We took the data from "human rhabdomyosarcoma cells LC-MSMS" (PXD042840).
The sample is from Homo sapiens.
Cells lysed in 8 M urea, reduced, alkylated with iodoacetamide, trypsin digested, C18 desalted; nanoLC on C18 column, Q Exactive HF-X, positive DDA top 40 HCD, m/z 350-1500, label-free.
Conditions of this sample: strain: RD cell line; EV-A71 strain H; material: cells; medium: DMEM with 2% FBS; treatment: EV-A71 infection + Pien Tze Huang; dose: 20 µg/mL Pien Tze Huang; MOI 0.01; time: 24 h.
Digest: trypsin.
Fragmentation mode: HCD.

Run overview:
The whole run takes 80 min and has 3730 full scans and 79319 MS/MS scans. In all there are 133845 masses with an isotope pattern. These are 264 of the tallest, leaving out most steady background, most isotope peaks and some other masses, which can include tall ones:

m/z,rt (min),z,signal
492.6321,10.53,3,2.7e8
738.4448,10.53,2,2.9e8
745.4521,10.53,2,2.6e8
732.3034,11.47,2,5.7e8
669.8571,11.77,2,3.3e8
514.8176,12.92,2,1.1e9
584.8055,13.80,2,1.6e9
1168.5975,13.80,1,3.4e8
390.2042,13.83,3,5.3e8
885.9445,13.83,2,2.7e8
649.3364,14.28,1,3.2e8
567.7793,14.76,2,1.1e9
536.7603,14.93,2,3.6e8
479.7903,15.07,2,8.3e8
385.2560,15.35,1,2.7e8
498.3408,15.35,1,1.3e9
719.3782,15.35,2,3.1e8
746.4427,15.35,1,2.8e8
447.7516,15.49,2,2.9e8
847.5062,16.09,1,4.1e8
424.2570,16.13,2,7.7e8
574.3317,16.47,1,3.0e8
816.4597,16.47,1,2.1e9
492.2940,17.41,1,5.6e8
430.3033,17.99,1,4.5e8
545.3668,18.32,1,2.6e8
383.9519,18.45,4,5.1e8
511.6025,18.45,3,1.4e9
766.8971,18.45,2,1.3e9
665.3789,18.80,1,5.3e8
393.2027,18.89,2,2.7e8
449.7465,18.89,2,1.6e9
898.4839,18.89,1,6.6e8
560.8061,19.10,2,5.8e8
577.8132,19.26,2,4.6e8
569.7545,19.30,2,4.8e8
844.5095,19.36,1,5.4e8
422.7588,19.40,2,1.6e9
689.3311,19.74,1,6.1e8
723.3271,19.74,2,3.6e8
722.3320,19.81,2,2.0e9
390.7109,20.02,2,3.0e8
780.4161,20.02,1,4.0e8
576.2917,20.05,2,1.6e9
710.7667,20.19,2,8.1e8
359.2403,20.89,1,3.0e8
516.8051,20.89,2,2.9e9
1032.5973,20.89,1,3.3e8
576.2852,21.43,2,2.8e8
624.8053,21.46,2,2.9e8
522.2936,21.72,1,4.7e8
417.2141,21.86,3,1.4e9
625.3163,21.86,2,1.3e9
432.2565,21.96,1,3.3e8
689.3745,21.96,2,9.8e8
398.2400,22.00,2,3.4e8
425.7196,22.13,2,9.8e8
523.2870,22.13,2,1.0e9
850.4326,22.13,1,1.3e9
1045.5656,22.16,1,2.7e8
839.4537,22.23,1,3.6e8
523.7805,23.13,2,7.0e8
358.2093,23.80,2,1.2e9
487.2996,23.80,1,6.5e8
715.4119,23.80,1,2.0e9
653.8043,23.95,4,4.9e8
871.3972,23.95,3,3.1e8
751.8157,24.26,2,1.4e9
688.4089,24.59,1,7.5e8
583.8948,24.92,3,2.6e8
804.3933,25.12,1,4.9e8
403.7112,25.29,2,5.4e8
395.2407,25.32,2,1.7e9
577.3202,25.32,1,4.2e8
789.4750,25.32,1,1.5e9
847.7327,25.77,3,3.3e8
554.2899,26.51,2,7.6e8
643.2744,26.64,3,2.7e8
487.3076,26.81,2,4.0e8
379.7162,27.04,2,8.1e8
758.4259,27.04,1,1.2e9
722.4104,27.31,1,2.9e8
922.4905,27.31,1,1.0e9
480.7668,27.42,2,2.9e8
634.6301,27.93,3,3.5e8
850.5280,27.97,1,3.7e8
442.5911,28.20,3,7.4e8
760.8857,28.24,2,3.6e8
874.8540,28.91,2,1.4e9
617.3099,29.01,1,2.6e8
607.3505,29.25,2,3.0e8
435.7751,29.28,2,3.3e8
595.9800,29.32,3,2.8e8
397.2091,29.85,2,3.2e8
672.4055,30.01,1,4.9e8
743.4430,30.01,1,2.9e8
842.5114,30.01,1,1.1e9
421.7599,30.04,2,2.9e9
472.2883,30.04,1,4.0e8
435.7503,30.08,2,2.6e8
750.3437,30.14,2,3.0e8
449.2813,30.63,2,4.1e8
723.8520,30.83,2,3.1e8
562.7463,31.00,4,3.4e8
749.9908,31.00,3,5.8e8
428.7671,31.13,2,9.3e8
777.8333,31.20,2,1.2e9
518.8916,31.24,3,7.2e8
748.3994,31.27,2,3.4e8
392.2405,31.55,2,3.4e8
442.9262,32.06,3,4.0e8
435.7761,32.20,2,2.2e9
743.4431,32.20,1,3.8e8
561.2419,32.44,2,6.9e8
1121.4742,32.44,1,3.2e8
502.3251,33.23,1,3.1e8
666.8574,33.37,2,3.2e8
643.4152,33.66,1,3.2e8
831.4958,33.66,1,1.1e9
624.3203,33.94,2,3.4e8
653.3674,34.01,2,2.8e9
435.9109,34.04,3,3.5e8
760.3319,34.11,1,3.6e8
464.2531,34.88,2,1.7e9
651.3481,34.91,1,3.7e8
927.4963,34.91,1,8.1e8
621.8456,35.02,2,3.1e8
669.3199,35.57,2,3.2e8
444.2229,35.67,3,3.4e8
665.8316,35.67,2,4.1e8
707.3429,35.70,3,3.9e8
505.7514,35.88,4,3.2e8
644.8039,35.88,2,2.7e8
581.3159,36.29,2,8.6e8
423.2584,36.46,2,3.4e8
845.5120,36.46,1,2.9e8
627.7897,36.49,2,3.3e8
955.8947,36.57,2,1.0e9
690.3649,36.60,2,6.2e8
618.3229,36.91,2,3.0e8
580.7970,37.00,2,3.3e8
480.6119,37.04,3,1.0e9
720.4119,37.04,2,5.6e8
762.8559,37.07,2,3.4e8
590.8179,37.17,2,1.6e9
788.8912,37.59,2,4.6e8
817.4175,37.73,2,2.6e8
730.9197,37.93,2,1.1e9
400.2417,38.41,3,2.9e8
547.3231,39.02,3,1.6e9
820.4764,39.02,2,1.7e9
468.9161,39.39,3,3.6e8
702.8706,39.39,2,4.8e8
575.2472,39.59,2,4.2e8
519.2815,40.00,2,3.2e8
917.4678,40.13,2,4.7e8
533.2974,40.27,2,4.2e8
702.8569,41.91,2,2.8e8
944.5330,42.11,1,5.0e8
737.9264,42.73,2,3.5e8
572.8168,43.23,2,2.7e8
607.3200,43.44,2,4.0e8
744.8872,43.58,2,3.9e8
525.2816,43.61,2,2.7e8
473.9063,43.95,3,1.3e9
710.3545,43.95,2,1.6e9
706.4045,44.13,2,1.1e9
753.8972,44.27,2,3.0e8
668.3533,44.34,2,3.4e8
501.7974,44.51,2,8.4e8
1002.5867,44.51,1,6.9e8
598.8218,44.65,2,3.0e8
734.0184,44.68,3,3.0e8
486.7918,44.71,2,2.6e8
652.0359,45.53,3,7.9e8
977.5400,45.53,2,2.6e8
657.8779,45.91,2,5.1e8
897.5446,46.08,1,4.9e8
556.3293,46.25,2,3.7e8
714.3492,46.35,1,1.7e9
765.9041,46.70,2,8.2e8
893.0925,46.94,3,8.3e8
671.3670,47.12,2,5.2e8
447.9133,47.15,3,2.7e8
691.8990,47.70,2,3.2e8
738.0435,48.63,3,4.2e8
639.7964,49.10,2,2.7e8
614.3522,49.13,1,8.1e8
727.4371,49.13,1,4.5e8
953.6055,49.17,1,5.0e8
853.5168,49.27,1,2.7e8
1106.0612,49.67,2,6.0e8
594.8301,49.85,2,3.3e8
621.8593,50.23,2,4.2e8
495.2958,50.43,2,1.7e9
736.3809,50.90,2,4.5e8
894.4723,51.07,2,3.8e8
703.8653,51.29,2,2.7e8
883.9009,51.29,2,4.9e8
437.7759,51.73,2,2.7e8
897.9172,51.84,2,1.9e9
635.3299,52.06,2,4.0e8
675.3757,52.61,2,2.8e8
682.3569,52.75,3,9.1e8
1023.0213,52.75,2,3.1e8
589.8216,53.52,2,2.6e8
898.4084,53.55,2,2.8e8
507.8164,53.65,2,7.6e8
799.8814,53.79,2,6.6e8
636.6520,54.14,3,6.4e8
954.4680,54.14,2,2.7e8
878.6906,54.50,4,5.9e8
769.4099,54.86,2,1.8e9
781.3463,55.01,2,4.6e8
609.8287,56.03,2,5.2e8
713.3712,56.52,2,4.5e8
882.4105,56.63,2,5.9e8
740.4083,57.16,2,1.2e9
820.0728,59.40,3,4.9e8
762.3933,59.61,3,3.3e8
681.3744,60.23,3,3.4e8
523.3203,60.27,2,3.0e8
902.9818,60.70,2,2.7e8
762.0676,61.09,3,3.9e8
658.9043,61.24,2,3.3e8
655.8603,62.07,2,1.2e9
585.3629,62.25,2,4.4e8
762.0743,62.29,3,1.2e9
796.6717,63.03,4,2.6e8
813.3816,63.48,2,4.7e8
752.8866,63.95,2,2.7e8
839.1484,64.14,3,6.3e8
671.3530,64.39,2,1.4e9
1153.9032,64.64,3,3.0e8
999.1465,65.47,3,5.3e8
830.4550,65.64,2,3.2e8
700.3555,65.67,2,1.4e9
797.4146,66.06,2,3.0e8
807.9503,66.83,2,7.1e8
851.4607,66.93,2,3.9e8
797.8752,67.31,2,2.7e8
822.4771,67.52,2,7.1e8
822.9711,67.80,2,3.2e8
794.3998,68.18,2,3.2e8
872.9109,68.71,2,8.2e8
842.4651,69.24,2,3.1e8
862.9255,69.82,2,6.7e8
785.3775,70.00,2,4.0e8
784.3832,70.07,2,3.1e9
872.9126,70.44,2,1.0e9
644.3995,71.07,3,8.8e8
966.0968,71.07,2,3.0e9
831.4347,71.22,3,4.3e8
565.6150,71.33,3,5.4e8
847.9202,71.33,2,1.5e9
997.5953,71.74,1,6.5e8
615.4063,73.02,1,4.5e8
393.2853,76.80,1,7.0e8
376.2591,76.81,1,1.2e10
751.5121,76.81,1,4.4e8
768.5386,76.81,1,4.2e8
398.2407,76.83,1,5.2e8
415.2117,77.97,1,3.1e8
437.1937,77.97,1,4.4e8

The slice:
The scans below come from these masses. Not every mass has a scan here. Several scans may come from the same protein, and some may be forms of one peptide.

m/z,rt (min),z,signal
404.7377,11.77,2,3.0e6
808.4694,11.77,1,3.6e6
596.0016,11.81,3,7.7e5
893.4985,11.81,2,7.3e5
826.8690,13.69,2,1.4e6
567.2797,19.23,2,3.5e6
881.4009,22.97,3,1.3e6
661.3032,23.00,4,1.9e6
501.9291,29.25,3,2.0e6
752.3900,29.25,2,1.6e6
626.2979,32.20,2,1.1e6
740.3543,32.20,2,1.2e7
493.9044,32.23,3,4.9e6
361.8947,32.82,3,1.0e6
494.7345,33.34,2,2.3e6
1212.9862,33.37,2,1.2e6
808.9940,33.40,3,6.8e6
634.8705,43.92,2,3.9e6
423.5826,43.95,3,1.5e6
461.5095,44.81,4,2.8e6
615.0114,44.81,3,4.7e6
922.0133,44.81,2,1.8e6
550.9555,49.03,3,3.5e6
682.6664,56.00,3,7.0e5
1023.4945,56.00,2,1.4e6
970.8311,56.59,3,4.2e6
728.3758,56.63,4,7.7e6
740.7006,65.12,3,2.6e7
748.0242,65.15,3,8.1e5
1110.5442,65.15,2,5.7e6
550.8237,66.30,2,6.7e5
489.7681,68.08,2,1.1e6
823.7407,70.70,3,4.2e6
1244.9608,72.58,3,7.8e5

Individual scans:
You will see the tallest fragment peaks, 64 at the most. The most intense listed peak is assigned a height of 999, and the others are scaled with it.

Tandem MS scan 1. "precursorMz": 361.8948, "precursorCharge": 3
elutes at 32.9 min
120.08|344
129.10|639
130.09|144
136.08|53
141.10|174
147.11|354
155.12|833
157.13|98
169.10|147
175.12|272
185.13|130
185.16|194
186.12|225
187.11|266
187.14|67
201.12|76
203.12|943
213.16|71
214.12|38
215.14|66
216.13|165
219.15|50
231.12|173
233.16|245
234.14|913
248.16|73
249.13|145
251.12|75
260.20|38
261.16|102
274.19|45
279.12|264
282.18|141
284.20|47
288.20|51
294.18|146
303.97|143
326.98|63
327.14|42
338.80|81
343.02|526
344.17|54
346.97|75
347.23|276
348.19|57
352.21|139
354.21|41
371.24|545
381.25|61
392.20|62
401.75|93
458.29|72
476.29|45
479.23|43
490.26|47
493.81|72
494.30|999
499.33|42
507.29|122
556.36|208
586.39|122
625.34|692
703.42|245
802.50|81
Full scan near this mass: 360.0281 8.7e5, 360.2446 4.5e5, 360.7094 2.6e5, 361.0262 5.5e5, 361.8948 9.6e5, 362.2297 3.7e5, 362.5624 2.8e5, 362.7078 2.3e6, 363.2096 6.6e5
Top hit: PALVFGKPVR
Estimated confidence: 99%
Source protein: Matrin-3 (MATR3, P43243)
Fragment annotation: 175.12 y1, 274.19 y2, 371.24 y3, 186.12 y3(2+), 499.33 y4, 556.36 y5, 703.42 y6, 352.21 y6(2+), 802.50 y7, 401.75 y7(2+), 458.29 y8(2+), 493.81 y9(2+), 169.10 b2, 282.18 b3, 381.25 b4, 354.21 y3-NH3, 141.10 a2, 284.20 internal-ALV, 120.08 immonium F

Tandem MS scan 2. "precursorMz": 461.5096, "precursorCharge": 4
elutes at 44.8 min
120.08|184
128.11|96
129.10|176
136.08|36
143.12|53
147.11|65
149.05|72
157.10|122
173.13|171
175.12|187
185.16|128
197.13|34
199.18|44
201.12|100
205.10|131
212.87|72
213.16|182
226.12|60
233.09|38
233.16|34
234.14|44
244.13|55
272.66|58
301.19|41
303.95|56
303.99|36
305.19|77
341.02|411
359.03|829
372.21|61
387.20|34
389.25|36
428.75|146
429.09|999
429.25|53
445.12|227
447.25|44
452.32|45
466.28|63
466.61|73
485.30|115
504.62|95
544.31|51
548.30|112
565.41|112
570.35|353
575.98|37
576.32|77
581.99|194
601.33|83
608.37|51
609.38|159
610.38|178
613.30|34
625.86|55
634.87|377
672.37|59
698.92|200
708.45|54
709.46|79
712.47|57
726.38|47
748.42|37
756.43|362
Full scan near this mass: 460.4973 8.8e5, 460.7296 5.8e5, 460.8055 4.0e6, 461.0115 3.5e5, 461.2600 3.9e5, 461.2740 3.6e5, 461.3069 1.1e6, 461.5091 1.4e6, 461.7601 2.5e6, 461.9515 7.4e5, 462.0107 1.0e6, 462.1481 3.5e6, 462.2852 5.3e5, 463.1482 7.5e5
Top hit: VTMDKEGLLLLSRPDR
Estimated confidence: 99%
Source protein: Inter-alpha-trypsin inhibitor heavy chain H4 (ITIH4, Q3T052, Bos taurus), a common contaminant
Fragment annotation: 175.12 y1, 387.20 y3, 372.21 y6(2+), 428.75 y7(2+), 485.30 y8(2+), 570.35 y10(2+), 634.87 y11(2+), 698.92 y12(2+), 466.28 y12(3+), 756.43 y13(2+), 504.62 y13(3+), 548.30 y14(3+), 581.99 y15(3+), 201.12 b2, 613.30 y5-NH3, 726.38 y6-NH3, 625.86 y11-H2O(2+), 173.13 a2, 466.61 y12(3+) 13C

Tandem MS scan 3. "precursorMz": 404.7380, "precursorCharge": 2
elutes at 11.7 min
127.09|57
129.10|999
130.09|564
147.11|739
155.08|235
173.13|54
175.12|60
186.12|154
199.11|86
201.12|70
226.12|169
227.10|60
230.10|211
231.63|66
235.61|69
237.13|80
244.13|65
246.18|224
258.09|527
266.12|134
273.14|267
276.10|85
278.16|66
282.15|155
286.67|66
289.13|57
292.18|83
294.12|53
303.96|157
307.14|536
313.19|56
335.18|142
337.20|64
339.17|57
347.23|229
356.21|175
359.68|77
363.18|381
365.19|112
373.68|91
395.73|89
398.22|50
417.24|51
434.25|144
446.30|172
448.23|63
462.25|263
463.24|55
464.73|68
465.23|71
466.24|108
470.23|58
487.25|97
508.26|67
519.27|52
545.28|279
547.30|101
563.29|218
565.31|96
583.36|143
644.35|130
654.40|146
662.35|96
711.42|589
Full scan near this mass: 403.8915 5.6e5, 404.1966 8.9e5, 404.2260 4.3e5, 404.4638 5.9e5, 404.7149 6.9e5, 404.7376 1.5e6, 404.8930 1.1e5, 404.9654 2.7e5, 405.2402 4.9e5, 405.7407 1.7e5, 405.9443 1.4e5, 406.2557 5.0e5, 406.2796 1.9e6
Top hit: PGAHVTVK
Estimated confidence: 99%
Source protein: Heterogeneous nuclear ribonucleoproteins A2/B1 (HNRNPA2B1, P22626)
Fragment annotation: 147.11 y1, 246.18 y2, 347.23 y3, 446.30 y4, 583.36 y5, 292.18 y5(2+), 654.40 y6, 711.42 y7, 356.21 y7(2+), 155.08 b2, 226.12 b3, 363.18 b4, 462.25 b5, 231.63 b5(2+), 563.29 b6, 282.15 b6(2+), 662.35 b7, 129.10 y1-H2O, 130.09 y1-NH3, 545.28 b6-H2O, 273.14 b6-H2O(2+), 644.35 b7-H2O, 127.09 a2, 335.18 a4, 434.25 a5, 395.73 p-H2O(2+), 173.13 internal-VT-CO, 201.12 internal-VT, 237.13 internal-HV, 266.12 internal-GAH, 365.19 internal-GAHV

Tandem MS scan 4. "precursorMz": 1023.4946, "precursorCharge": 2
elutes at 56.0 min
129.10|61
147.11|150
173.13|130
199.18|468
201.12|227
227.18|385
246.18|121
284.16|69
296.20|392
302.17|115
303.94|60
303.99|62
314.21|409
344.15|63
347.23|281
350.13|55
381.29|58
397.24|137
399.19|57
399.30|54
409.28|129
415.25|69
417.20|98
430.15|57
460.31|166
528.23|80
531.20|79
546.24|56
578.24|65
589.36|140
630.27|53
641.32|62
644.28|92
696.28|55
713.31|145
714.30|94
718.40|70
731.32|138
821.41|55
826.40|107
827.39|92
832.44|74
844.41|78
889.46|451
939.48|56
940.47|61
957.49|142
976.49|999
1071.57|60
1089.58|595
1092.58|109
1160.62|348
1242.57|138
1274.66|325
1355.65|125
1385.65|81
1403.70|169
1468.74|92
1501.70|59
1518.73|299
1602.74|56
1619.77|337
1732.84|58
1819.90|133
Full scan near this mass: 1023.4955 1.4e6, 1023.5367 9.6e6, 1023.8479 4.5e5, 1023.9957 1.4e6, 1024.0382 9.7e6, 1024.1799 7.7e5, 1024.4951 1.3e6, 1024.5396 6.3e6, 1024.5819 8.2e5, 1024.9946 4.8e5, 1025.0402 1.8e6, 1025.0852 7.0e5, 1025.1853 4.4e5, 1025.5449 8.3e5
Top hit: VEDAYILTC(+57.02)NVSLEYEK
Estimated confidence: 90%
Source protein: T-complex protein 1 subunit zeta (CCT6A, P40227)
Fragment annotation: 147.11 y1, 1242.57 y10, 1355.65 y11, 1468.74 y12, 344.15 b3, 578.24 b5, 129.10 y1-H2O, 201.12 a2
Looks chimeric with: LISLTDENALSGNEELTVK, 2+, precursor 1023.53. Ions: 227.18 b2, 246.18 y2, 314.21 b3, 347.23 y3, 460.31 y4, 589.36 y5, 718.40 y6, 832.44 y7, 889.46 y8, 957.49 b9, 976.49 y9, 1089.58 y10, 1160.62 y11, 1274.66 y12, 1403.70 y13, 1518.73 y14, 1619.77 y15, 1819.90 y17

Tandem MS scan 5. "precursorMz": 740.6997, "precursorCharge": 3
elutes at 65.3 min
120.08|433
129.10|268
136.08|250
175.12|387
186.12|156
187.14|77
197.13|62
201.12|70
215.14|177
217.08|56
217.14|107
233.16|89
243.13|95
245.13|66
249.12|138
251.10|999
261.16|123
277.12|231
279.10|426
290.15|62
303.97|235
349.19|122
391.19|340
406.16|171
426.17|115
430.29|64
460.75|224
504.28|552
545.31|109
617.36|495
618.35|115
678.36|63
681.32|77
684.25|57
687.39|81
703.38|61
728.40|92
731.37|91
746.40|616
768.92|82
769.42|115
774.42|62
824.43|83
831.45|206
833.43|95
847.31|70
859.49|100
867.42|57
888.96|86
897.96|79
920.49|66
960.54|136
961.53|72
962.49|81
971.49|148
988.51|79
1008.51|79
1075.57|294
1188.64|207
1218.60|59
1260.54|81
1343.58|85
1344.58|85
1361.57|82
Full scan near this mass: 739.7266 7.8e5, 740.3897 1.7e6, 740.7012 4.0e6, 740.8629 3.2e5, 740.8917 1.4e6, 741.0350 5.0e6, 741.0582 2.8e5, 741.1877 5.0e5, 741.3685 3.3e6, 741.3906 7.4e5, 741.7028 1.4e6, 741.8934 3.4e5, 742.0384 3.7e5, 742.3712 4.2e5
Top hit: DYFEEYGKIDTIEIITDR
Estimated confidence: 99%
Source protein: Heterogeneous nuclear ribonucleoproteins A2/B1 (HNRNPA2B1, P22626)
Fragment annotation: 175.12 y1, 290.15 y2, 391.19 y3, 504.28 y4, 617.36 y5, 746.40 y6, 859.49 y7, 960.54 y8, 1075.57 y9, 1188.64 y10, 687.39 y12(2+), 768.92 y13(2+), 833.43 y14(2+), 897.96 y15(2+), 971.49 y16(2+), 279.10 b2, 426.17 b3, 684.25 b5, 847.31 b6, 1260.54 b10, 1361.57 b11, 728.40 y6-H2O, 824.43 y14-H2O(2+), 888.96 y15-H2O(2+), 962.49 y16-H2O(2+), 1343.58 b11-H2O, 251.10 a2, 186.12 internal-GK, 187.14 internal-TI-CO, 197.13 internal-TI-H2O, 215.14 internal-TI, 217.08 internal-DT, 243.13 internal-IE, 249.12 internal-FE-CO, 277.12 internal-FE, 349.19 internal-YGK, 120.08 immonium F, 136.08 immonium Y, 769.42 y13(2+) 13C, 1344.58 b11-H2O 13C

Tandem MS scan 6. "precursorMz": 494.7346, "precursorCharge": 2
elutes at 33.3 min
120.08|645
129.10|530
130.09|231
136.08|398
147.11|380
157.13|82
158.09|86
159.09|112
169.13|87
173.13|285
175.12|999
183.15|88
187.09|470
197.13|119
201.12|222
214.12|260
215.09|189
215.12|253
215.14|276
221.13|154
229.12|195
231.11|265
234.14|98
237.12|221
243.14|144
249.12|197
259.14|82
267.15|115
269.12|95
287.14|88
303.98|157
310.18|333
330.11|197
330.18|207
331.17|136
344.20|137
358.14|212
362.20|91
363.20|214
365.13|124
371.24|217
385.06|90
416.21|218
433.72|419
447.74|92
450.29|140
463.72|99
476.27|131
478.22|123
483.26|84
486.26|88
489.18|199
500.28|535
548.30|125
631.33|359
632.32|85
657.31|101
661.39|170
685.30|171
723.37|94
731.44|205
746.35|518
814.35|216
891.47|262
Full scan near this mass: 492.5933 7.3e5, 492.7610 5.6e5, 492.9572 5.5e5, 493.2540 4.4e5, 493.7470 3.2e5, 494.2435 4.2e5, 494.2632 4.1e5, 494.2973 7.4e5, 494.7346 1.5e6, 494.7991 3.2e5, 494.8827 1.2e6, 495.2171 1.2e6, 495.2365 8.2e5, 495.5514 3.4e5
Top hit: unknown

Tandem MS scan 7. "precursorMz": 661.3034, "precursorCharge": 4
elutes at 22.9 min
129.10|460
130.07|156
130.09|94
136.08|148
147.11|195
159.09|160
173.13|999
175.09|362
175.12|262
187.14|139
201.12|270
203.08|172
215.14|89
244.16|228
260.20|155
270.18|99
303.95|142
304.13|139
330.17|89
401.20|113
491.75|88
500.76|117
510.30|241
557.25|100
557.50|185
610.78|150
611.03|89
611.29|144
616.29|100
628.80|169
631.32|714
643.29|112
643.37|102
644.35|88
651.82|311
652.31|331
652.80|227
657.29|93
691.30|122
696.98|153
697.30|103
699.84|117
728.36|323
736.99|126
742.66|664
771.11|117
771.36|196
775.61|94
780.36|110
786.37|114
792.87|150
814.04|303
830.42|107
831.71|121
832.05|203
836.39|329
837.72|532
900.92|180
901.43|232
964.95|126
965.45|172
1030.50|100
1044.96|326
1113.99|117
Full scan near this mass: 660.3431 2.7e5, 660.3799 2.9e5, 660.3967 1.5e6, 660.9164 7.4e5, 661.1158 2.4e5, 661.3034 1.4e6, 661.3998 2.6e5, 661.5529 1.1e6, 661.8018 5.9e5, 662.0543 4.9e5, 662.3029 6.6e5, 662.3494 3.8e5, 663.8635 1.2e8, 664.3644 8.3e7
Top hit: MATLHC(+57.02)QESEGHPRPHYSWYR
Estimated confidence: 99%
Source protein: Junctional adhesion molecule C (JAM3, Q9BX67)
Fragment annotation: 175.12 y1, 611.29 y4, 631.32 y9(2+), 699.84 y10(2+), 728.36 y11(2+), 792.87 y12(2+), 836.39 y13(2+), 900.92 y14(2+), 964.95 y15(2+), 1044.96 y16(2+), 696.98 y16(3+), 742.66 y17(3+), 780.36 y18(3+), 814.04 y19(3+), 610.78 y19(4+), 837.72 y20(3+), 203.08 b2, 304.13 b3, 691.30 b12(2+), 175.09 a2, 187.14 internal-TL-CO, 215.14 internal-TL, 136.08 immonium Y, 159.09 immonium W, 611.03 y19(4+) 13C, 901.43 y14(2+) 13C, 965.45 y15(2+) 13C

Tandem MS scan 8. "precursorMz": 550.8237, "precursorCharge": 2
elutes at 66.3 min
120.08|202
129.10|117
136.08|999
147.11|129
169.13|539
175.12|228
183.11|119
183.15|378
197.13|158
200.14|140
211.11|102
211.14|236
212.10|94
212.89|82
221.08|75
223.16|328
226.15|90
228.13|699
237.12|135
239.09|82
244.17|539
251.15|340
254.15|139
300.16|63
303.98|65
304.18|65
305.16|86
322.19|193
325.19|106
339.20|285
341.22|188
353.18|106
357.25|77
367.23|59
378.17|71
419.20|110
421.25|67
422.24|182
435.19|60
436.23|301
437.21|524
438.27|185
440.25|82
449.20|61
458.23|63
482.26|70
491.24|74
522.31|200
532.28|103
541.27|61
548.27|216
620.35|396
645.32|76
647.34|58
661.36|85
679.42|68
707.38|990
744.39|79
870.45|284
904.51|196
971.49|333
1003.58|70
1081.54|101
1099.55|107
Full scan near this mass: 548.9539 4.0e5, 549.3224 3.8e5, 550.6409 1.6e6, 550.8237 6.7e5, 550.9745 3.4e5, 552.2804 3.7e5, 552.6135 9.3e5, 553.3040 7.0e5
Top hit: PVGIDYVIPK
Estimated confidence: 99%
Source protein: Matrin-3 (MATR3, P43243)
Fragment annotation: 147.11 y1, 244.17 y2, 357.25 y3, 904.51 y8, 1003.58 y9, 197.13 b2, 254.15 b3, 367.23 b4, 482.26 b5, 645.32 b6, 744.39 b7, 129.10 y1-H2O, 169.13 a2, 226.15 a3, 378.17 internal-DYV, 449.20 internal-GIDY, 136.08 immonium Y

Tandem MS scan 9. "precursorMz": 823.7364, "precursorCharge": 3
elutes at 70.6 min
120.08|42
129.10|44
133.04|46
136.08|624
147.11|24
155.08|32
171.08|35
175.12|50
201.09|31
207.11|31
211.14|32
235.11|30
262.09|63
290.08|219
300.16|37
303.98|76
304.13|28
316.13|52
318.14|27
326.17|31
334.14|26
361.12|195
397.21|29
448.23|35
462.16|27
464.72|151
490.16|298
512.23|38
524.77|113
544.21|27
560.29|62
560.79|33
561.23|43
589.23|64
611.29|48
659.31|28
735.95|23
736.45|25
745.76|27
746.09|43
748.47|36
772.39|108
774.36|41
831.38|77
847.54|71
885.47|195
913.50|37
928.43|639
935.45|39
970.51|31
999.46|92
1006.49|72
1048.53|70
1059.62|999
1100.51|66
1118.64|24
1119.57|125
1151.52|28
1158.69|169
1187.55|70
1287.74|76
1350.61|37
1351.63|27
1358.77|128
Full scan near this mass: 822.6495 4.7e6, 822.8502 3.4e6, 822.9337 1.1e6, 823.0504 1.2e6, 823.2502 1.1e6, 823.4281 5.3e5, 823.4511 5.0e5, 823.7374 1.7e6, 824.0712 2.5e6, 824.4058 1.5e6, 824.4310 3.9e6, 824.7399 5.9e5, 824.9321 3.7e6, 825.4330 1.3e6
Top hit: IPVEADFLYAYSTAPGYYSWR
Estimated confidence: 99%
Source protein: Caspase-3 (CASP3, P42574)
Fragment annotation: 175.12 y1, 448.23 y3, 611.29 y4, 774.36 y5, 831.38 y6, 928.43 y7, 464.72 y7(2+), 999.46 y8, 1100.51 y9, 1187.55 y10, 1350.61 y11, 211.14 b2, 772.39 b7, 885.47 b8, 1048.53 b9, 1119.57 b10, 155.08 internal-PG, 201.09 internal-EA, 207.11 internal-YA-CO, 235.11 internal-YA, 300.16 internal-VEA, 318.14 internal-PGY, 326.17 internal-PVE, 334.14 internal-ADF, 397.21 internal-PVEA, 512.23 internal-PVEAD, 659.31 internal-PVEADF, 120.08 immonium F, 136.08 immonium Y

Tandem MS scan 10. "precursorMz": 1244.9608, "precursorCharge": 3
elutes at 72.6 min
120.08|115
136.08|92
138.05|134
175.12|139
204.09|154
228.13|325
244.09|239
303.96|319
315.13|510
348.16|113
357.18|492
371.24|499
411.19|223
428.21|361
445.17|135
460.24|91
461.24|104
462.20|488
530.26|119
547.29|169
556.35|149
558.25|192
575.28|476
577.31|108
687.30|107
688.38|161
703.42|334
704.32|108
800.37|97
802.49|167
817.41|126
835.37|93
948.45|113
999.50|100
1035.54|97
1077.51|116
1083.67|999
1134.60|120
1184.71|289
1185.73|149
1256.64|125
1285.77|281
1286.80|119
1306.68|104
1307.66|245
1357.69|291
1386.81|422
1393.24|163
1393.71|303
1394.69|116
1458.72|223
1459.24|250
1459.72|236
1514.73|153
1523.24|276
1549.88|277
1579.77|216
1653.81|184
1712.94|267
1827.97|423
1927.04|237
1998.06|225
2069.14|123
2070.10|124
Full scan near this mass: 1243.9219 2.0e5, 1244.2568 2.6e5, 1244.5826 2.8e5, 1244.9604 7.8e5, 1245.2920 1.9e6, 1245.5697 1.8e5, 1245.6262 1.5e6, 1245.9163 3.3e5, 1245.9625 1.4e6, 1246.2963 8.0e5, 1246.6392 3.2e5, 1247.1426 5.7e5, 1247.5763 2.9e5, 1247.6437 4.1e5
Relative to scan 1, the neutral mass is about 2649.20 Da heavier. Recurring here: that scan's y1, y3, y5, y6 and y7.
Top hit: INEAFIEMATTEDAQAAVDYYTTTPALVFGKPVR
Estimated confidence: 99%
Source protein: Matrin-3 (MATR3, P43243)
Fragment annotation: 175.12 y1, 371.24 y3, 556.35 y5, 703.42 y6, 802.49 y7, 1083.67 y10, 1184.71 y11, 1285.77 y12, 1386.81 y13, 1549.88 y14, 1712.94 y15, 1827.97 y16, 1927.04 y17, 1998.06 y18, 2069.14 y19, 1134.60 y21(2+), 1256.64 y23(2+), 1357.69 y25(2+), 1458.72 y27(2+), 1523.24 y28(2+), 1579.77 y29(2+), 228.13 b2, 357.18 b3, 428.21 b4, 575.28 b5, 688.38 b6, 817.41 b7, 948.45 b8, 1514.73 y28-NH3(2+), 411.19 b4-NH3, 558.25 b5-NH3, 547.29 a5, 244.09 internal-NE, 315.13 internal-NEA, 348.16 internal-EAF, 461.24 internal-EAFI, 462.20 internal-NEAF, 120.08 immonium F, 136.08 immonium Y

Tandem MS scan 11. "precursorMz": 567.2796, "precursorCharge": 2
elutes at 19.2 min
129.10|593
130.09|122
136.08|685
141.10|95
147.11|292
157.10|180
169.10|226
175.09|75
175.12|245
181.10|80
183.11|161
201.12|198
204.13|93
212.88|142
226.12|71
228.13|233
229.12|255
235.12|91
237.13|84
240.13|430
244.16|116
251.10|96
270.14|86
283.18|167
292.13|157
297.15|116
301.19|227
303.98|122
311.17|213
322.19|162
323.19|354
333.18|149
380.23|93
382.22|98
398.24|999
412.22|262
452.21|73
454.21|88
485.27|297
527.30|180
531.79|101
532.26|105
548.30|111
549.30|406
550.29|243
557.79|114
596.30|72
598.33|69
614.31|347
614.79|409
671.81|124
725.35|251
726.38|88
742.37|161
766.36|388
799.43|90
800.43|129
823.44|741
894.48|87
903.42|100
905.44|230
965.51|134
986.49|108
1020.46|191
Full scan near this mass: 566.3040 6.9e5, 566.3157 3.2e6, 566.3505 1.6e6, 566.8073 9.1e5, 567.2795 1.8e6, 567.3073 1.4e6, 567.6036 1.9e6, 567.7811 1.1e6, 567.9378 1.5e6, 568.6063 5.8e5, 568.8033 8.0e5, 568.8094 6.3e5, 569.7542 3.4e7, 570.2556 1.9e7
Top hit: LDYQESPPGK
Estimated confidence: 99%
Source protein: Inter-alpha-trypsin inhibitor heavy chain H4 (ITIH4, Q3T052, Bos taurus), a common contaminant
Fragment annotation: 147.11 y1, 204.13 y2, 301.19 y3, 398.24 y4, 485.27 y5, 614.31 y6, 742.37 y7, 905.44 y8, 1020.46 y9, 229.12 b2, 129.10 y1-H2O, 130.09 y1-NH3, 283.18 y3-H2O, 380.23 y4-H2O, 596.30 y6-H2O, 725.35 y7-NH3, 201.12 a2, 136.08 immonium Y

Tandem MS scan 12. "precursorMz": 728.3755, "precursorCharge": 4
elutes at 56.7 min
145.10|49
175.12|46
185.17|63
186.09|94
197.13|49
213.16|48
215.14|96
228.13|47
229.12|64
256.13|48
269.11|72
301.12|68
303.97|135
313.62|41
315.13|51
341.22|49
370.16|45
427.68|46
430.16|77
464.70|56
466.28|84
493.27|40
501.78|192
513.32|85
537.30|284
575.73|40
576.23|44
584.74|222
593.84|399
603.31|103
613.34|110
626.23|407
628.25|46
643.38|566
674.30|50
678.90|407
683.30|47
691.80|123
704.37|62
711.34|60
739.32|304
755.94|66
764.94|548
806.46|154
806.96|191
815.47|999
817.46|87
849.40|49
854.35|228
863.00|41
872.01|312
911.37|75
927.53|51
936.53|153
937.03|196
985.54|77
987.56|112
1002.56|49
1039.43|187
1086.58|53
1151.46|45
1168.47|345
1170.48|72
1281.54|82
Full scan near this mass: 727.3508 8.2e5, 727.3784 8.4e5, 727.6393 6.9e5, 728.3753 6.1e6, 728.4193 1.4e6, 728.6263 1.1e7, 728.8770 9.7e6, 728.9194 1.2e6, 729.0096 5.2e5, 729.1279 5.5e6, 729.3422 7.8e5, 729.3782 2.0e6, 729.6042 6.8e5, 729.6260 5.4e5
Top hit: HMDGGQIDGQEITATAVLAPWPRPPPR
Estimated confidence: 99%
Source protein: RNA-binding protein with serine-rich domain 1 (RNPS1, Q15287)
Fragment annotation: 175.12 y1, 466.28 y4, 1002.56 y8, 501.78 y8(2+), 537.30 y9(2+), 593.84 y10(2+), 643.38 y11(2+), 678.90 y12(2+), 764.94 y14(2+), 815.47 y15(2+), 872.01 y16(2+), 936.53 y17(2+), 1086.58 y20(2+), 269.11 b2, 626.23 b6, 313.62 b6(2+), 739.32 b7, 370.16 b7(2+), 854.35 b8, 427.68 b8(2+), 911.37 b9, 1039.43 b10, 1168.47 b11, 584.74 b11(2+), 691.80 b13(2+), 985.54 y8-NH3, 493.27 y8-NH3(2+), 755.94 y14-H2O(2+), 806.46 y15-H2O(2+), 806.96 y15-NH3(2+), 863.00 y16-H2O(2+), 927.53 y17-H2O(2+), 575.73 b11-H2O(2+), 186.09 internal-GQ, 197.13 internal-IT-H2O, 215.14 internal-IT, 229.12 internal-ID, 301.12 internal-DGQ, 315.13 internal-GQE, 430.16 internal-DGQE, 576.23 b11-H2O(2+) 13C, 937.03 y17(2+) 13C
Looks chimeric with: LVQQGLLTPDMLK, 2+, precursor 728.42. Ions: 213.16 b2, 341.22 b3, 603.31 y5, 704.37 y6, 987.56 y9

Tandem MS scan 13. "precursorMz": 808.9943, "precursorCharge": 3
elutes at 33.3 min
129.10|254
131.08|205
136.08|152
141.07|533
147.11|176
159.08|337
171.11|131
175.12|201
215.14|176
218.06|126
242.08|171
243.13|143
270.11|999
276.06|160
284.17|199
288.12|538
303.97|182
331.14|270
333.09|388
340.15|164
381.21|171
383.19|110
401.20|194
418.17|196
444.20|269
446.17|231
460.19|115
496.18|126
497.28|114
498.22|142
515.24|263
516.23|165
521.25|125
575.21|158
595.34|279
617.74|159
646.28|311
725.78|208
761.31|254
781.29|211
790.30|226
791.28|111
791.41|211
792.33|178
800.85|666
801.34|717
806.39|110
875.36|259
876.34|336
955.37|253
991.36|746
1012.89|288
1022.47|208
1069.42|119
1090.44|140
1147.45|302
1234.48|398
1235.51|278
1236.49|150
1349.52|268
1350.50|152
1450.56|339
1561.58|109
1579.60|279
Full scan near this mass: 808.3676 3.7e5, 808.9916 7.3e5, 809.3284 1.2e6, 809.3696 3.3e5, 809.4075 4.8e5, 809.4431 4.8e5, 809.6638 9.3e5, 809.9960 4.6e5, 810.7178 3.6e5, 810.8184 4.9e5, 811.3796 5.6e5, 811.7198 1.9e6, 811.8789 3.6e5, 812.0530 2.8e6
Top hit: GTELDC(+57.02)GIETDSGVDDDMAC(+57.02)HK
Estimated confidence: 99%
Source protein: Caspase-3 (CASP3, P42574)
Fragment annotation: 147.11 y1, 284.17 y2, 444.20 y3, 515.24 y4, 646.28 y5, 761.31 y6, 876.34 y7, 991.36 y8, 496.18 y8(2+), 1147.45 y10, 1234.48 y11, 617.74 y11(2+), 1349.52 y12, 1450.56 y13, 725.78 y13(2+), 1579.60 y14, 790.30 y14(2+), 875.36 y16(2+), 955.37 y17(2+), 1012.89 y18(2+), 1069.42 y19(2+), 159.08 b2, 288.12 b3, 401.20 b4, 516.23 b5, 129.10 y1-H2O, 1561.58 y14-H2O, 781.29 y14-H2O(2+), 141.07 b2-H2O, 270.11 b3-H2O, 383.19 b4-H2O, 498.22 b5-H2O, 131.08 a2, 171.11 internal-GI, 215.14 internal-EL-CO, 218.06 internal-C(+57.02)G, 243.13 internal-EL, 276.06 internal-DC(+57.02), 331.14 internal-C(+57.02)GI, 333.09 internal-DC(+57.02)G, 446.17 internal-LDC(+57.02)G, 460.19 internal-C(+57.02)GIE

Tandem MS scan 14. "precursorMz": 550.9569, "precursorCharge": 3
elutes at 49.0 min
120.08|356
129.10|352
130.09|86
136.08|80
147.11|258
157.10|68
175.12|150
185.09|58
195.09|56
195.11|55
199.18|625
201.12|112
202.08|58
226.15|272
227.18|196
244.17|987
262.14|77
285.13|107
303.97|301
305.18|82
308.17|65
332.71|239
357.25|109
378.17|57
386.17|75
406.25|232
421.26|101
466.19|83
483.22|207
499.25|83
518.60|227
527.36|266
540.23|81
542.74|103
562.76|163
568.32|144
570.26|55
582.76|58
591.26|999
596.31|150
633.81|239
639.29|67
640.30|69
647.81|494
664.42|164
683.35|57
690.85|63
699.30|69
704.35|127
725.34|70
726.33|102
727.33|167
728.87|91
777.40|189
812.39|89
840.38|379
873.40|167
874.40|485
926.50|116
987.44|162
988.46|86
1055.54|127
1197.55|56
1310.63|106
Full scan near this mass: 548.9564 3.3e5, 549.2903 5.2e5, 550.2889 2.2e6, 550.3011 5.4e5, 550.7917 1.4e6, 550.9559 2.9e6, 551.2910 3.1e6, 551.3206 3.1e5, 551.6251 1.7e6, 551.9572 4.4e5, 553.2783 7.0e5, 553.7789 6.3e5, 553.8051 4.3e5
Top hit: PPSSNIEDFHGLLPK
Estimated confidence: 99%
Source protein: Matrin-3 (MATR3, P43243)
Fragment annotation: 147.11 y1, 244.17 y2, 357.25 y3, 527.36 y5, 664.42 y6, 332.71 y6(2+), 406.25 y7(2+), 926.50 y8, 1055.54 y9, 728.87 y13(2+), 777.40 y14(2+), 518.60 y14(3+), 195.11 b2, 483.22 b5, 596.31 b6, 725.34 b7, 840.38 b8, 987.44 b9, 562.76 b10(2+), 591.26 b11(2+), 647.81 b12(2+), 704.35 b13(2+), 129.10 y1-H2O, 130.09 y1-NH3, 226.15 y2-H2O, 466.19 b5-NH3, 582.76 b11-NH3(2+), 639.29 b12-NH3(2+), 157.10 internal-PS-CO, 185.09 internal-PS, 195.09 internal-HG, 199.18 internal-LL-CO, 202.08 internal-SN, 227.18 internal-LL, 285.13 internal-FH, 308.17 internal-HGL, 386.17 internal-PSSN, 421.26 internal-HGLL, 499.25 internal-PSSNI, 120.08 immonium F

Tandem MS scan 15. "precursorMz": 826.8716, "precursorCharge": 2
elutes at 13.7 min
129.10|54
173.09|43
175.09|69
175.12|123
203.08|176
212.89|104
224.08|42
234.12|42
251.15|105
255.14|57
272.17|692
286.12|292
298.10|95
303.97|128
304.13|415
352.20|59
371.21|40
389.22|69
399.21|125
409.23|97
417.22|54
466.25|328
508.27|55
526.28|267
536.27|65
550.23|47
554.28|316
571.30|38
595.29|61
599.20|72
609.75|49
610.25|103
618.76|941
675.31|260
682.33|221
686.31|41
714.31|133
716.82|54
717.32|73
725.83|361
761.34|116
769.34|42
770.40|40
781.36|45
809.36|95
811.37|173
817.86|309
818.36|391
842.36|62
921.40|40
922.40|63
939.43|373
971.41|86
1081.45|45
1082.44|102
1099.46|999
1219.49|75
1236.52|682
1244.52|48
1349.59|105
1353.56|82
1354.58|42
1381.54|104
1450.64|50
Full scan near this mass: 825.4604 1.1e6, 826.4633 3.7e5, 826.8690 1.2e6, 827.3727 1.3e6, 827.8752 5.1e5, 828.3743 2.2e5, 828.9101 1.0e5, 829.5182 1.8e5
Compared with scan 7, the neutral mass is about 989.46 Da lighter. Shared peaks include scan 7's b2, b3 and y1. Shifted by that mass, divided by the ion's charge: that scan's y16(2+) to 550.23 (y9(2+) here).
Top hit: MATLHC(+57.02)QESEGHPR
Estimated confidence: 99%
Source protein: Junctional adhesion molecule C (JAM3, Q9BX67)
Fragment annotation: 175.12 y1, 272.17 y2, 409.23 y3, 466.25 y4, 595.29 y5, 682.33 y6, 811.37 y7, 939.43 y8, 1099.46 y9, 550.23 y9(2+), 1236.52 y10, 618.76 y10(2+), 1349.59 y11, 675.31 y11(2+), 1450.64 y12, 725.83 y12(2+), 761.34 y13(2+), 203.08 b2, 304.13 b3, 417.22 b4, 554.28 b5, 714.31 b6, 842.36 b7, 971.41 b8, 255.14 y2-NH3, 922.40 y8-NH3, 1081.45 y9-H2O, 1082.44 y9-NH3, 1219.49 y10-NH3, 609.75 y10-H2O(2+), 610.25 y10-NH3(2+), 716.82 y12-H2O(2+), 717.32 y12-NH3(2+), 286.12 b3-H2O, 399.21 b4-H2O, 536.27 b5-H2O, 175.09 a2, 389.22 a4, 526.28 a5, 686.31 a6, 817.86 p-H2O(2+), 818.36 p-NH3(2+), 173.09 internal-AT, 251.15 internal-LH, 298.10 internal-HC(+57.02), 352.20 internal-TLH

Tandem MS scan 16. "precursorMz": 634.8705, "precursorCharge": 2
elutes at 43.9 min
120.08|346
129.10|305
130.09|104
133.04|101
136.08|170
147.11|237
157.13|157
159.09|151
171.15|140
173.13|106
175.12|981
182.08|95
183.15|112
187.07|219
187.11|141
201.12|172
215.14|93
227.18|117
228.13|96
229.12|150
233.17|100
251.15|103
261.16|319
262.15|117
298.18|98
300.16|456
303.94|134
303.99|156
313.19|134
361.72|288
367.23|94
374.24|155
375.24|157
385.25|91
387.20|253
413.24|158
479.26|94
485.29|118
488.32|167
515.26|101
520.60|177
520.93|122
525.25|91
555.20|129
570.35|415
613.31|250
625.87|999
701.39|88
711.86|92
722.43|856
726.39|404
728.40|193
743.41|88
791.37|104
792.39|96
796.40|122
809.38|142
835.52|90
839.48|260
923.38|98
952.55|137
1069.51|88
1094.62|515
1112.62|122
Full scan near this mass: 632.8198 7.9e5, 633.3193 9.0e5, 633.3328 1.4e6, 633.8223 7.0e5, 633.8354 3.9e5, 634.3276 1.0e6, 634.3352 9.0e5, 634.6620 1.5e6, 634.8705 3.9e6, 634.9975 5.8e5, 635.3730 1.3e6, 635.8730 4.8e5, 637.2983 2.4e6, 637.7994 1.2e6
Relative to scan 2, the neutral mass is about 574.28 Da lighter. Shared peaks include scan 2's y1, y3, y8(2+) and y10(2+).
Top hit: EGLLLLSRPDR
Estimated confidence: 99%
Source protein: Inter-alpha-trypsin inhibitor heavy chain H4 (ITIH4, Q3T052, Bos taurus), a common contaminant
Fragment annotation: 175.12 y1, 387.20 y3, 743.41 y6, 485.29 y8(2+), 570.35 y10(2+), 187.07 b2, 300.16 b3, 413.24 b4, 1094.62 b10, 613.31 y5-NH3, 726.39 y6-NH3, 839.48 y7-NH3, 952.55 y8-NH3, 385.25 a4, 625.87 p-H2O(2+), 173.13 internal-LS-CO, 201.12 internal-LS, 227.18 internal-LL

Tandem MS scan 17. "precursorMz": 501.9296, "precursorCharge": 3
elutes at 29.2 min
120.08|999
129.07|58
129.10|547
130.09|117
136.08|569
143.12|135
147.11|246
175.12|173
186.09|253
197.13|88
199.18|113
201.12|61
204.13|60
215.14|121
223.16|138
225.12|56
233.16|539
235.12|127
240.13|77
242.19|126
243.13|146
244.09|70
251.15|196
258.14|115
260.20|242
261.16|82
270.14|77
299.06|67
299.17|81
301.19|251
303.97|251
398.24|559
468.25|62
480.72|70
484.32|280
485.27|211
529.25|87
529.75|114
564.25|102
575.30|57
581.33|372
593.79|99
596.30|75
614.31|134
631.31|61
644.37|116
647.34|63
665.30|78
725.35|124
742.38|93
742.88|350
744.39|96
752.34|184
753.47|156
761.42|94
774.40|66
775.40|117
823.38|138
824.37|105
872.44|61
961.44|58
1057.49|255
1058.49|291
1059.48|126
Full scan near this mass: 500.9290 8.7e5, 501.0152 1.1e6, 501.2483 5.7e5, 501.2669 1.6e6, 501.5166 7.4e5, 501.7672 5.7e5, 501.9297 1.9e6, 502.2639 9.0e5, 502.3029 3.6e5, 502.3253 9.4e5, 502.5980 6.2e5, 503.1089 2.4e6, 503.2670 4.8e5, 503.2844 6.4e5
Relative to scan 11, the neutral mass is about 370.22 Da heavier. The peaks in common include that scan's y1, y2, y3, y4, y5, y6 and y7.
Top hit: ELKLDYQESPPGK
Estimated confidence: 99%
Source protein: Inter-alpha-trypsin inhibitor heavy chain H4 (ITIH4, Q3T052, Bos taurus), a common contaminant
Fragment annotation: 147.11 y1, 204.13 y2, 301.19 y3, 398.24 y4, 485.27 y5, 614.31 y6, 742.38 y7, 243.13 b2, 484.32 b4, 129.10 y1-H2O, 130.09 y1-NH3, 468.25 y5-NH3, 596.30 y6-H2O, 725.35 y7-NH3, 225.12 b2-H2O, 581.33 b5-H2O, 744.39 b6-H2O, 872.44 b7-H2O, 593.79 b10-NH3(2+), 215.14 a2, 136.08 immonium Y

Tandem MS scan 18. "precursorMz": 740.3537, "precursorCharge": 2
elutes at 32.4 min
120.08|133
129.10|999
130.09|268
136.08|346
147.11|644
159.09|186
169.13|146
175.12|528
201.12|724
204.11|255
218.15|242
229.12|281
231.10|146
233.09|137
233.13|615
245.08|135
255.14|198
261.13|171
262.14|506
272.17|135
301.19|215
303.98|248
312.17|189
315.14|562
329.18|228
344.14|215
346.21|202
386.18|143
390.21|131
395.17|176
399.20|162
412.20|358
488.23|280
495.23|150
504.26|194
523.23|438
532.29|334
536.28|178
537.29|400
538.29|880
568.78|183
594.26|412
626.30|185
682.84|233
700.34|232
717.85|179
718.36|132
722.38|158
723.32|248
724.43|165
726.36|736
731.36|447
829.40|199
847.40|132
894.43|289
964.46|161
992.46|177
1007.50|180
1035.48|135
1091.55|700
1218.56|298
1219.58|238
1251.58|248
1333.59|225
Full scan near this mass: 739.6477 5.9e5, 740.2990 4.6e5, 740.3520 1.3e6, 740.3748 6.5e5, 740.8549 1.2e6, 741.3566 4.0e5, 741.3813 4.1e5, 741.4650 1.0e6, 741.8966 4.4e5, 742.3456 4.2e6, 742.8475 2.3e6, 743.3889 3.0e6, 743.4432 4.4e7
Top hit: DLDELSRYPEDK
Estimated confidence: 99%
Source protein: Matrin-3 (MATR3, P43243)
Fragment annotation: 147.11 y1, 262.14 y2, 488.23 y4, 894.43 y7, 1007.50 y8, 504.26 y8(2+), 568.78 y9(2+), 1251.58 y10, 626.30 y10(2+), 682.84 y11(2+), 229.12 b2, 344.14 b3, 829.40 b7, 992.46 b8, 1218.56 b10, 1333.59 b11, 129.10 y1-H2O, 130.09 y1-NH3, 201.12 a2, 731.36 p-H2O(2+), 136.08 immonium Y

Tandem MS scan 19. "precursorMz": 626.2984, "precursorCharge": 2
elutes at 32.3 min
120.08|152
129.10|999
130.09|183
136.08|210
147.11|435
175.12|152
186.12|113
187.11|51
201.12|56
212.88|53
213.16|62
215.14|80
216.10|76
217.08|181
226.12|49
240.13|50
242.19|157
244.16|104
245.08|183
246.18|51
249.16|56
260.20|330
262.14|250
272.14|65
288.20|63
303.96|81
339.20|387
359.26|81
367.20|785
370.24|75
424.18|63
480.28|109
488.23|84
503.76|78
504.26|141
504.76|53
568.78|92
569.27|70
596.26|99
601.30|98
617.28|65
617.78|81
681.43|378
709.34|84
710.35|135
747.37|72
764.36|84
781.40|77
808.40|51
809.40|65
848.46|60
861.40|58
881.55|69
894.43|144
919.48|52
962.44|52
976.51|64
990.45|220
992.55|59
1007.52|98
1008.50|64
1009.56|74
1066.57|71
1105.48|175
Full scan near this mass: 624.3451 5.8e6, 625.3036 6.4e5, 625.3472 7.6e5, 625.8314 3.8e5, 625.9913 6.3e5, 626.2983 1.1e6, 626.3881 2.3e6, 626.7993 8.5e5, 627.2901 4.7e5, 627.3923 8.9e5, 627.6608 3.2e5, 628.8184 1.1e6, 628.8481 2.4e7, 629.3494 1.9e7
Against scan 18, this peptide measures about 228.11 Da lighter. The two peak together, so the shorter may have broken off the longer in the ion source. The peaks in common include that scan's y1, y2, y4, y7, y8, y8(2+) and y9(2+). Shifted by that mass: that scan's b7 to 601.30 (b5 here), b8 to 764.36 (b6 here), b10 to 990.45 (b8 here), b11 to 1105.48 (b9 here).
Top hit: DELSRYPEDK
Estimated confidence: 99%
Source protein: Matrin-3 (MATR3, P43243)
Fragment annotation: 147.11 y1, 262.14 y2, 488.23 y4, 894.43 y7, 1007.52 y8, 504.26 y8(2+), 568.78 y9(2+), 245.08 b2, 601.30 b5, 764.36 b6, 990.45 b8, 1105.48 b9, 129.10 y1-H2O, 130.09 y1-NH3, 217.08 a2, 617.78 p-NH3(2+), 136.08 immonium Y

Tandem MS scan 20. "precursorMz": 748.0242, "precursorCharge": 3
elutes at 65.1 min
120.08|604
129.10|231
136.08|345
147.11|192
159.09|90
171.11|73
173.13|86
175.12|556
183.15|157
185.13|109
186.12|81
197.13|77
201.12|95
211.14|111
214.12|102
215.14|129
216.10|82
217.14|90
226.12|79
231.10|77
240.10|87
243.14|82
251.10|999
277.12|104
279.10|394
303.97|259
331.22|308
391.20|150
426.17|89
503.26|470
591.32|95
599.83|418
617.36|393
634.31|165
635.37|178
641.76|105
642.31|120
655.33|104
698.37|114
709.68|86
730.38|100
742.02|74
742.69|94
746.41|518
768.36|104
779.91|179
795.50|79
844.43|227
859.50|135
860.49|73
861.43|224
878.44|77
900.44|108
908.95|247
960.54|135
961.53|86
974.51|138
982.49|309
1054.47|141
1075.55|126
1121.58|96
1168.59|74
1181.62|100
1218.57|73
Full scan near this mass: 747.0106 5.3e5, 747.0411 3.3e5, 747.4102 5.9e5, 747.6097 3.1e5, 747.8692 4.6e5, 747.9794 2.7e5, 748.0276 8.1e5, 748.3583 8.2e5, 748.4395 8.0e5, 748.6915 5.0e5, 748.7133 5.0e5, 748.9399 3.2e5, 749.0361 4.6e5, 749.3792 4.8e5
Relative to scan 5, the neutral mass is about 21.97 Da heavier. The peaks in common include that scan's b2, b3, y1, y3, y5, y6, y7 and y8. Shifted by that mass, divided by the ion's charge: that scan's y12(2+) to 698.37, y13(2+) to 779.91, y14(2+) to 844.43, y15(2+) to 908.95, y16(2+) to 982.49.
Top hit: DYFEEYGKIDTIEIITDR plus a sodium ion in place of a proton (+21.982 Da), site not determined
Estimated confidence: 90%
Source protein: Heterogeneous nuclear ribonucleoproteins A2/B1 (HNRNPA2B1, P22626)
Fragment annotation: 175.12 y1, 391.20 y3, 617.36 y5, 746.41 y6, 859.50 y7, 960.54 y8, 698.37 y12(2+), 779.91 y13(2+), 844.43 y14(2+), 908.95 y15(2+), 982.49 y16(2+), 655.33 y16(3+), 709.68 y17(3+), 279.10 b2, 426.17 b3, 641.76 b10(2+), 900.44 y15-NH3(2+), 251.10 a2, 742.02 p-H2O(3+), 186.12 internal-GK, 197.13 internal-TI-H2O, 215.14 internal-TI, 243.14 internal-IE, 277.12 internal-FE, 120.08 immonium F, 136.08 immonium Y

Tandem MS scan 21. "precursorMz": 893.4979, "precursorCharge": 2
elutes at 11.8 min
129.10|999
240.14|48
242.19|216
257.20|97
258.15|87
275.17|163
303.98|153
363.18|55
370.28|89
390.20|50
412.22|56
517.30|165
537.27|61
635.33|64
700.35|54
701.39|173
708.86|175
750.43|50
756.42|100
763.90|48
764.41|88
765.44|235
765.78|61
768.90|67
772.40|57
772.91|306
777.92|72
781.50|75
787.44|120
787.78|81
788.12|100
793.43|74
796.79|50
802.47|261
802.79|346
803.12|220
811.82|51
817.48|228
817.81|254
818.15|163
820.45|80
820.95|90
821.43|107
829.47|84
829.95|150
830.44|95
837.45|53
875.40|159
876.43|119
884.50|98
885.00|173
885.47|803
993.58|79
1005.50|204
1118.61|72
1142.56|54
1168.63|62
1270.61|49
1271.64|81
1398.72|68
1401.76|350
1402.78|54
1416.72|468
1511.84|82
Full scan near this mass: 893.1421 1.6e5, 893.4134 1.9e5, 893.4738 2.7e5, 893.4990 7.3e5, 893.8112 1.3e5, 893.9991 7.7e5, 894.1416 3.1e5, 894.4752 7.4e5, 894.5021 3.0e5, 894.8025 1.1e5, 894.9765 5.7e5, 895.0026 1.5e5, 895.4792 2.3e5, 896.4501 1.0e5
Top hit: IKKPEGKPDQKFDQK
Estimated confidence: 99%
Source protein: Matrin-3 (MATR3, P43243)
Fragment annotation: 275.17 y2, 390.20 y3, 537.27 y4, 793.43 y6, 1005.50 y8, 1416.72 y12, 708.86 y12(2+), 772.91 y13(2+), 242.19 b2, 370.28 b3, 781.50 b7, 993.58 b9, 1511.84 b13, 756.42 b13(2+), 820.45 b14(2+), 129.10 y1-H2O, 258.15 y2-NH3, 1398.72 y12-H2O, 700.35 y12-NH3(2+), 763.90 y13-H2O(2+), 764.41 y13-NH3(2+), 884.50 p-H2O(2+), 885.00 p-NH3(2+), 412.22 internal-KPEG, 820.95 b14(2+) 13C

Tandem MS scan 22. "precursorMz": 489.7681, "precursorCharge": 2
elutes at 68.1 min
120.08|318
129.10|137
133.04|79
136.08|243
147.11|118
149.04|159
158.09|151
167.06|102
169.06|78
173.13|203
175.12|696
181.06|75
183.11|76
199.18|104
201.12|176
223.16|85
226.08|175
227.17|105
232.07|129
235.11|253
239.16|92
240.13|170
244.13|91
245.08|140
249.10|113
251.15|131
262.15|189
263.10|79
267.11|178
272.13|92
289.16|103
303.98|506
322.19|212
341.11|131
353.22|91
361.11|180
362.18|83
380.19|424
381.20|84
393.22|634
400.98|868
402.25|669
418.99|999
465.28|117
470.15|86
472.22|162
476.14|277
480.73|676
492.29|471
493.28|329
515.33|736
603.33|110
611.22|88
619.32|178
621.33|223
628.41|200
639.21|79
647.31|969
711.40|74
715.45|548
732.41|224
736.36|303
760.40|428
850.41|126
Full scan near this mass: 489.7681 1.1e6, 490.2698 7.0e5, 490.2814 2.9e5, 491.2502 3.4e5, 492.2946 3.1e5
Top hit: (-17.03)-QGVLEHILS
Estimated confidence: 90%
Source protein: DNA replication complex GINS protein PSF1 (GINS1, Q14691)
Fragment annotation: 711.40 y6, 169.06 b2, 647.31 b6, 760.40 b7, 201.12 y2-H2O, 240.13 a3, 619.32 a6, 732.41 a7

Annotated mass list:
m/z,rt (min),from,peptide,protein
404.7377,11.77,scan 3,PGAHVTVK,HNRNPA2B1
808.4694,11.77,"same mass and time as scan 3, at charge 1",PGAHVTVK,HNRNPA2B1
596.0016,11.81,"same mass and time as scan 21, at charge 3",IKKPEGKPDQKFDQK,MATR3
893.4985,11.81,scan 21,IKKPEGKPDQKFDQK,MATR3
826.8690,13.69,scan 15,MATLHC(+57.02)QESEGHPR,JAM3
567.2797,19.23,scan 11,LDYQESPPGK,"ITIH4 of Bos taurus, a contaminant"
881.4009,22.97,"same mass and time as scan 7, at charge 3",MATLHC(+57.02)QESEGHPRPHYSWYR,JAM3
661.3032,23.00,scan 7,MATLHC(+57.02)QESEGHPRPHYSWYR,JAM3
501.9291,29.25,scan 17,ELKLDYQESPPGK,"ITIH4 of Bos taurus, a contaminant"
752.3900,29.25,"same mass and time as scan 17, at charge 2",ELKLDYQESPPGK,"ITIH4 of Bos taurus, a contaminant"
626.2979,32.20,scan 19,DELSRYPEDK,MATR3
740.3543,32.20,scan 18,DLDELSRYPEDK,MATR3
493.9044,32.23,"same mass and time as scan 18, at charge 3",DLDELSRYPEDK,MATR3
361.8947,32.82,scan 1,PALVFGKPVR,MATR3
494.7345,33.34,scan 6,unlabelled,-
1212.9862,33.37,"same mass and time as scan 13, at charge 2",GTELDC(+57.02)GIETDSGVDDDMAC(+57.02)HK,CASP3
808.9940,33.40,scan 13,GTELDC(+57.02)GIETDSGVDDDMAC(+57.02)HK,CASP3
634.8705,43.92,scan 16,EGLLLLSRPDR,"ITIH4 of Bos taurus, a contaminant"
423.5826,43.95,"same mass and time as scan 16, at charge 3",EGLLLLSRPDR,"ITIH4 of Bos taurus, a contaminant"
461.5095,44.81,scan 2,VTMDKEGLLLLSRPDR,"ITIH4 of Bos taurus, a contaminant"
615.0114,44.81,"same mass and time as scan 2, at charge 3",VTMDKEGLLLLSRPDR,"ITIH4 of Bos taurus, a contaminant"
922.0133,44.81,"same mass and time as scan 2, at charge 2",VTMDKEGLLLLSRPDR,"ITIH4 of Bos taurus, a contaminant"
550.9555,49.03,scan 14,PPSSNIEDFHGLLPK,MATR3
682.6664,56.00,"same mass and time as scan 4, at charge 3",VEDAYILTC(+57.02)NVSLEYEK,CCT6A
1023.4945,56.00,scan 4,VEDAYILTC(+57.02)NVSLEYEK,CCT6A
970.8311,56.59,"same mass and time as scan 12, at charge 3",HMDGGQIDGQEITATAVLAPWPRPPPR,RNPS1
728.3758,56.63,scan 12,HMDGGQIDGQEITATAVLAPWPRPPPR,RNPS1
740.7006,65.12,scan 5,DYFEEYGKIDTIEIITDR,HNRNPA2B1
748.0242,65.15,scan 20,"DYFEEYGKIDTIEIITDR, carrying a sodium ion in place of a proton (+21.982 Da) at an undetermined site",HNRNPA2B1
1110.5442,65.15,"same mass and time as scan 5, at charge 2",DYFEEYGKIDTIEIITDR,HNRNPA2B1
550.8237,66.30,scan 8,PVGIDYVIPK,MATR3
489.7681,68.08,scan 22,(-17.03)-QGVLEHILS,GINS1
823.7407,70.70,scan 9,IPVEADFLYAYSTAPGYYSWR,CASP3
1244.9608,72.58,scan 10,INEAFIEMATTEDAQAAVDYYTTTPALVFGKPVR,MATR3

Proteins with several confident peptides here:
- Scans 1, 8, 10, 14, 18, 19 and 21: 7 peptides of Matrin-3 (MATR3, P43243). These scans cover residues 121-132, 273-287, 434-467, 477-491 and 789-798 of its 847 residues.
- Scans 2, 11, 16 and 17: 4 peptides of Inter-alpha-trypsin inhibitor heavy chain H4 (ITIH4, Q3T052, Bos taurus), a common contaminant. These scans cover residues 813-828 and 895-907 of its 916 residues.
- Scans 3, 5 and 20: 2 peptides of Heterogeneous nuclear ribonucleoproteins A2/B1 (HNRNPA2B1, P22626). These scans cover residues 105-112 and 130-147 of its 353 residues.
- Scans 7 and 15: 2 peptides of Junctional adhesion molecule C (JAM3, Q9BX67). These scans cover residues 155-175 of its 310 residues.
- Scans 9 and 13: 2 peptides of Caspase-3 (CASP3, P42574). These scans cover residues 165-207 of its 277 residues.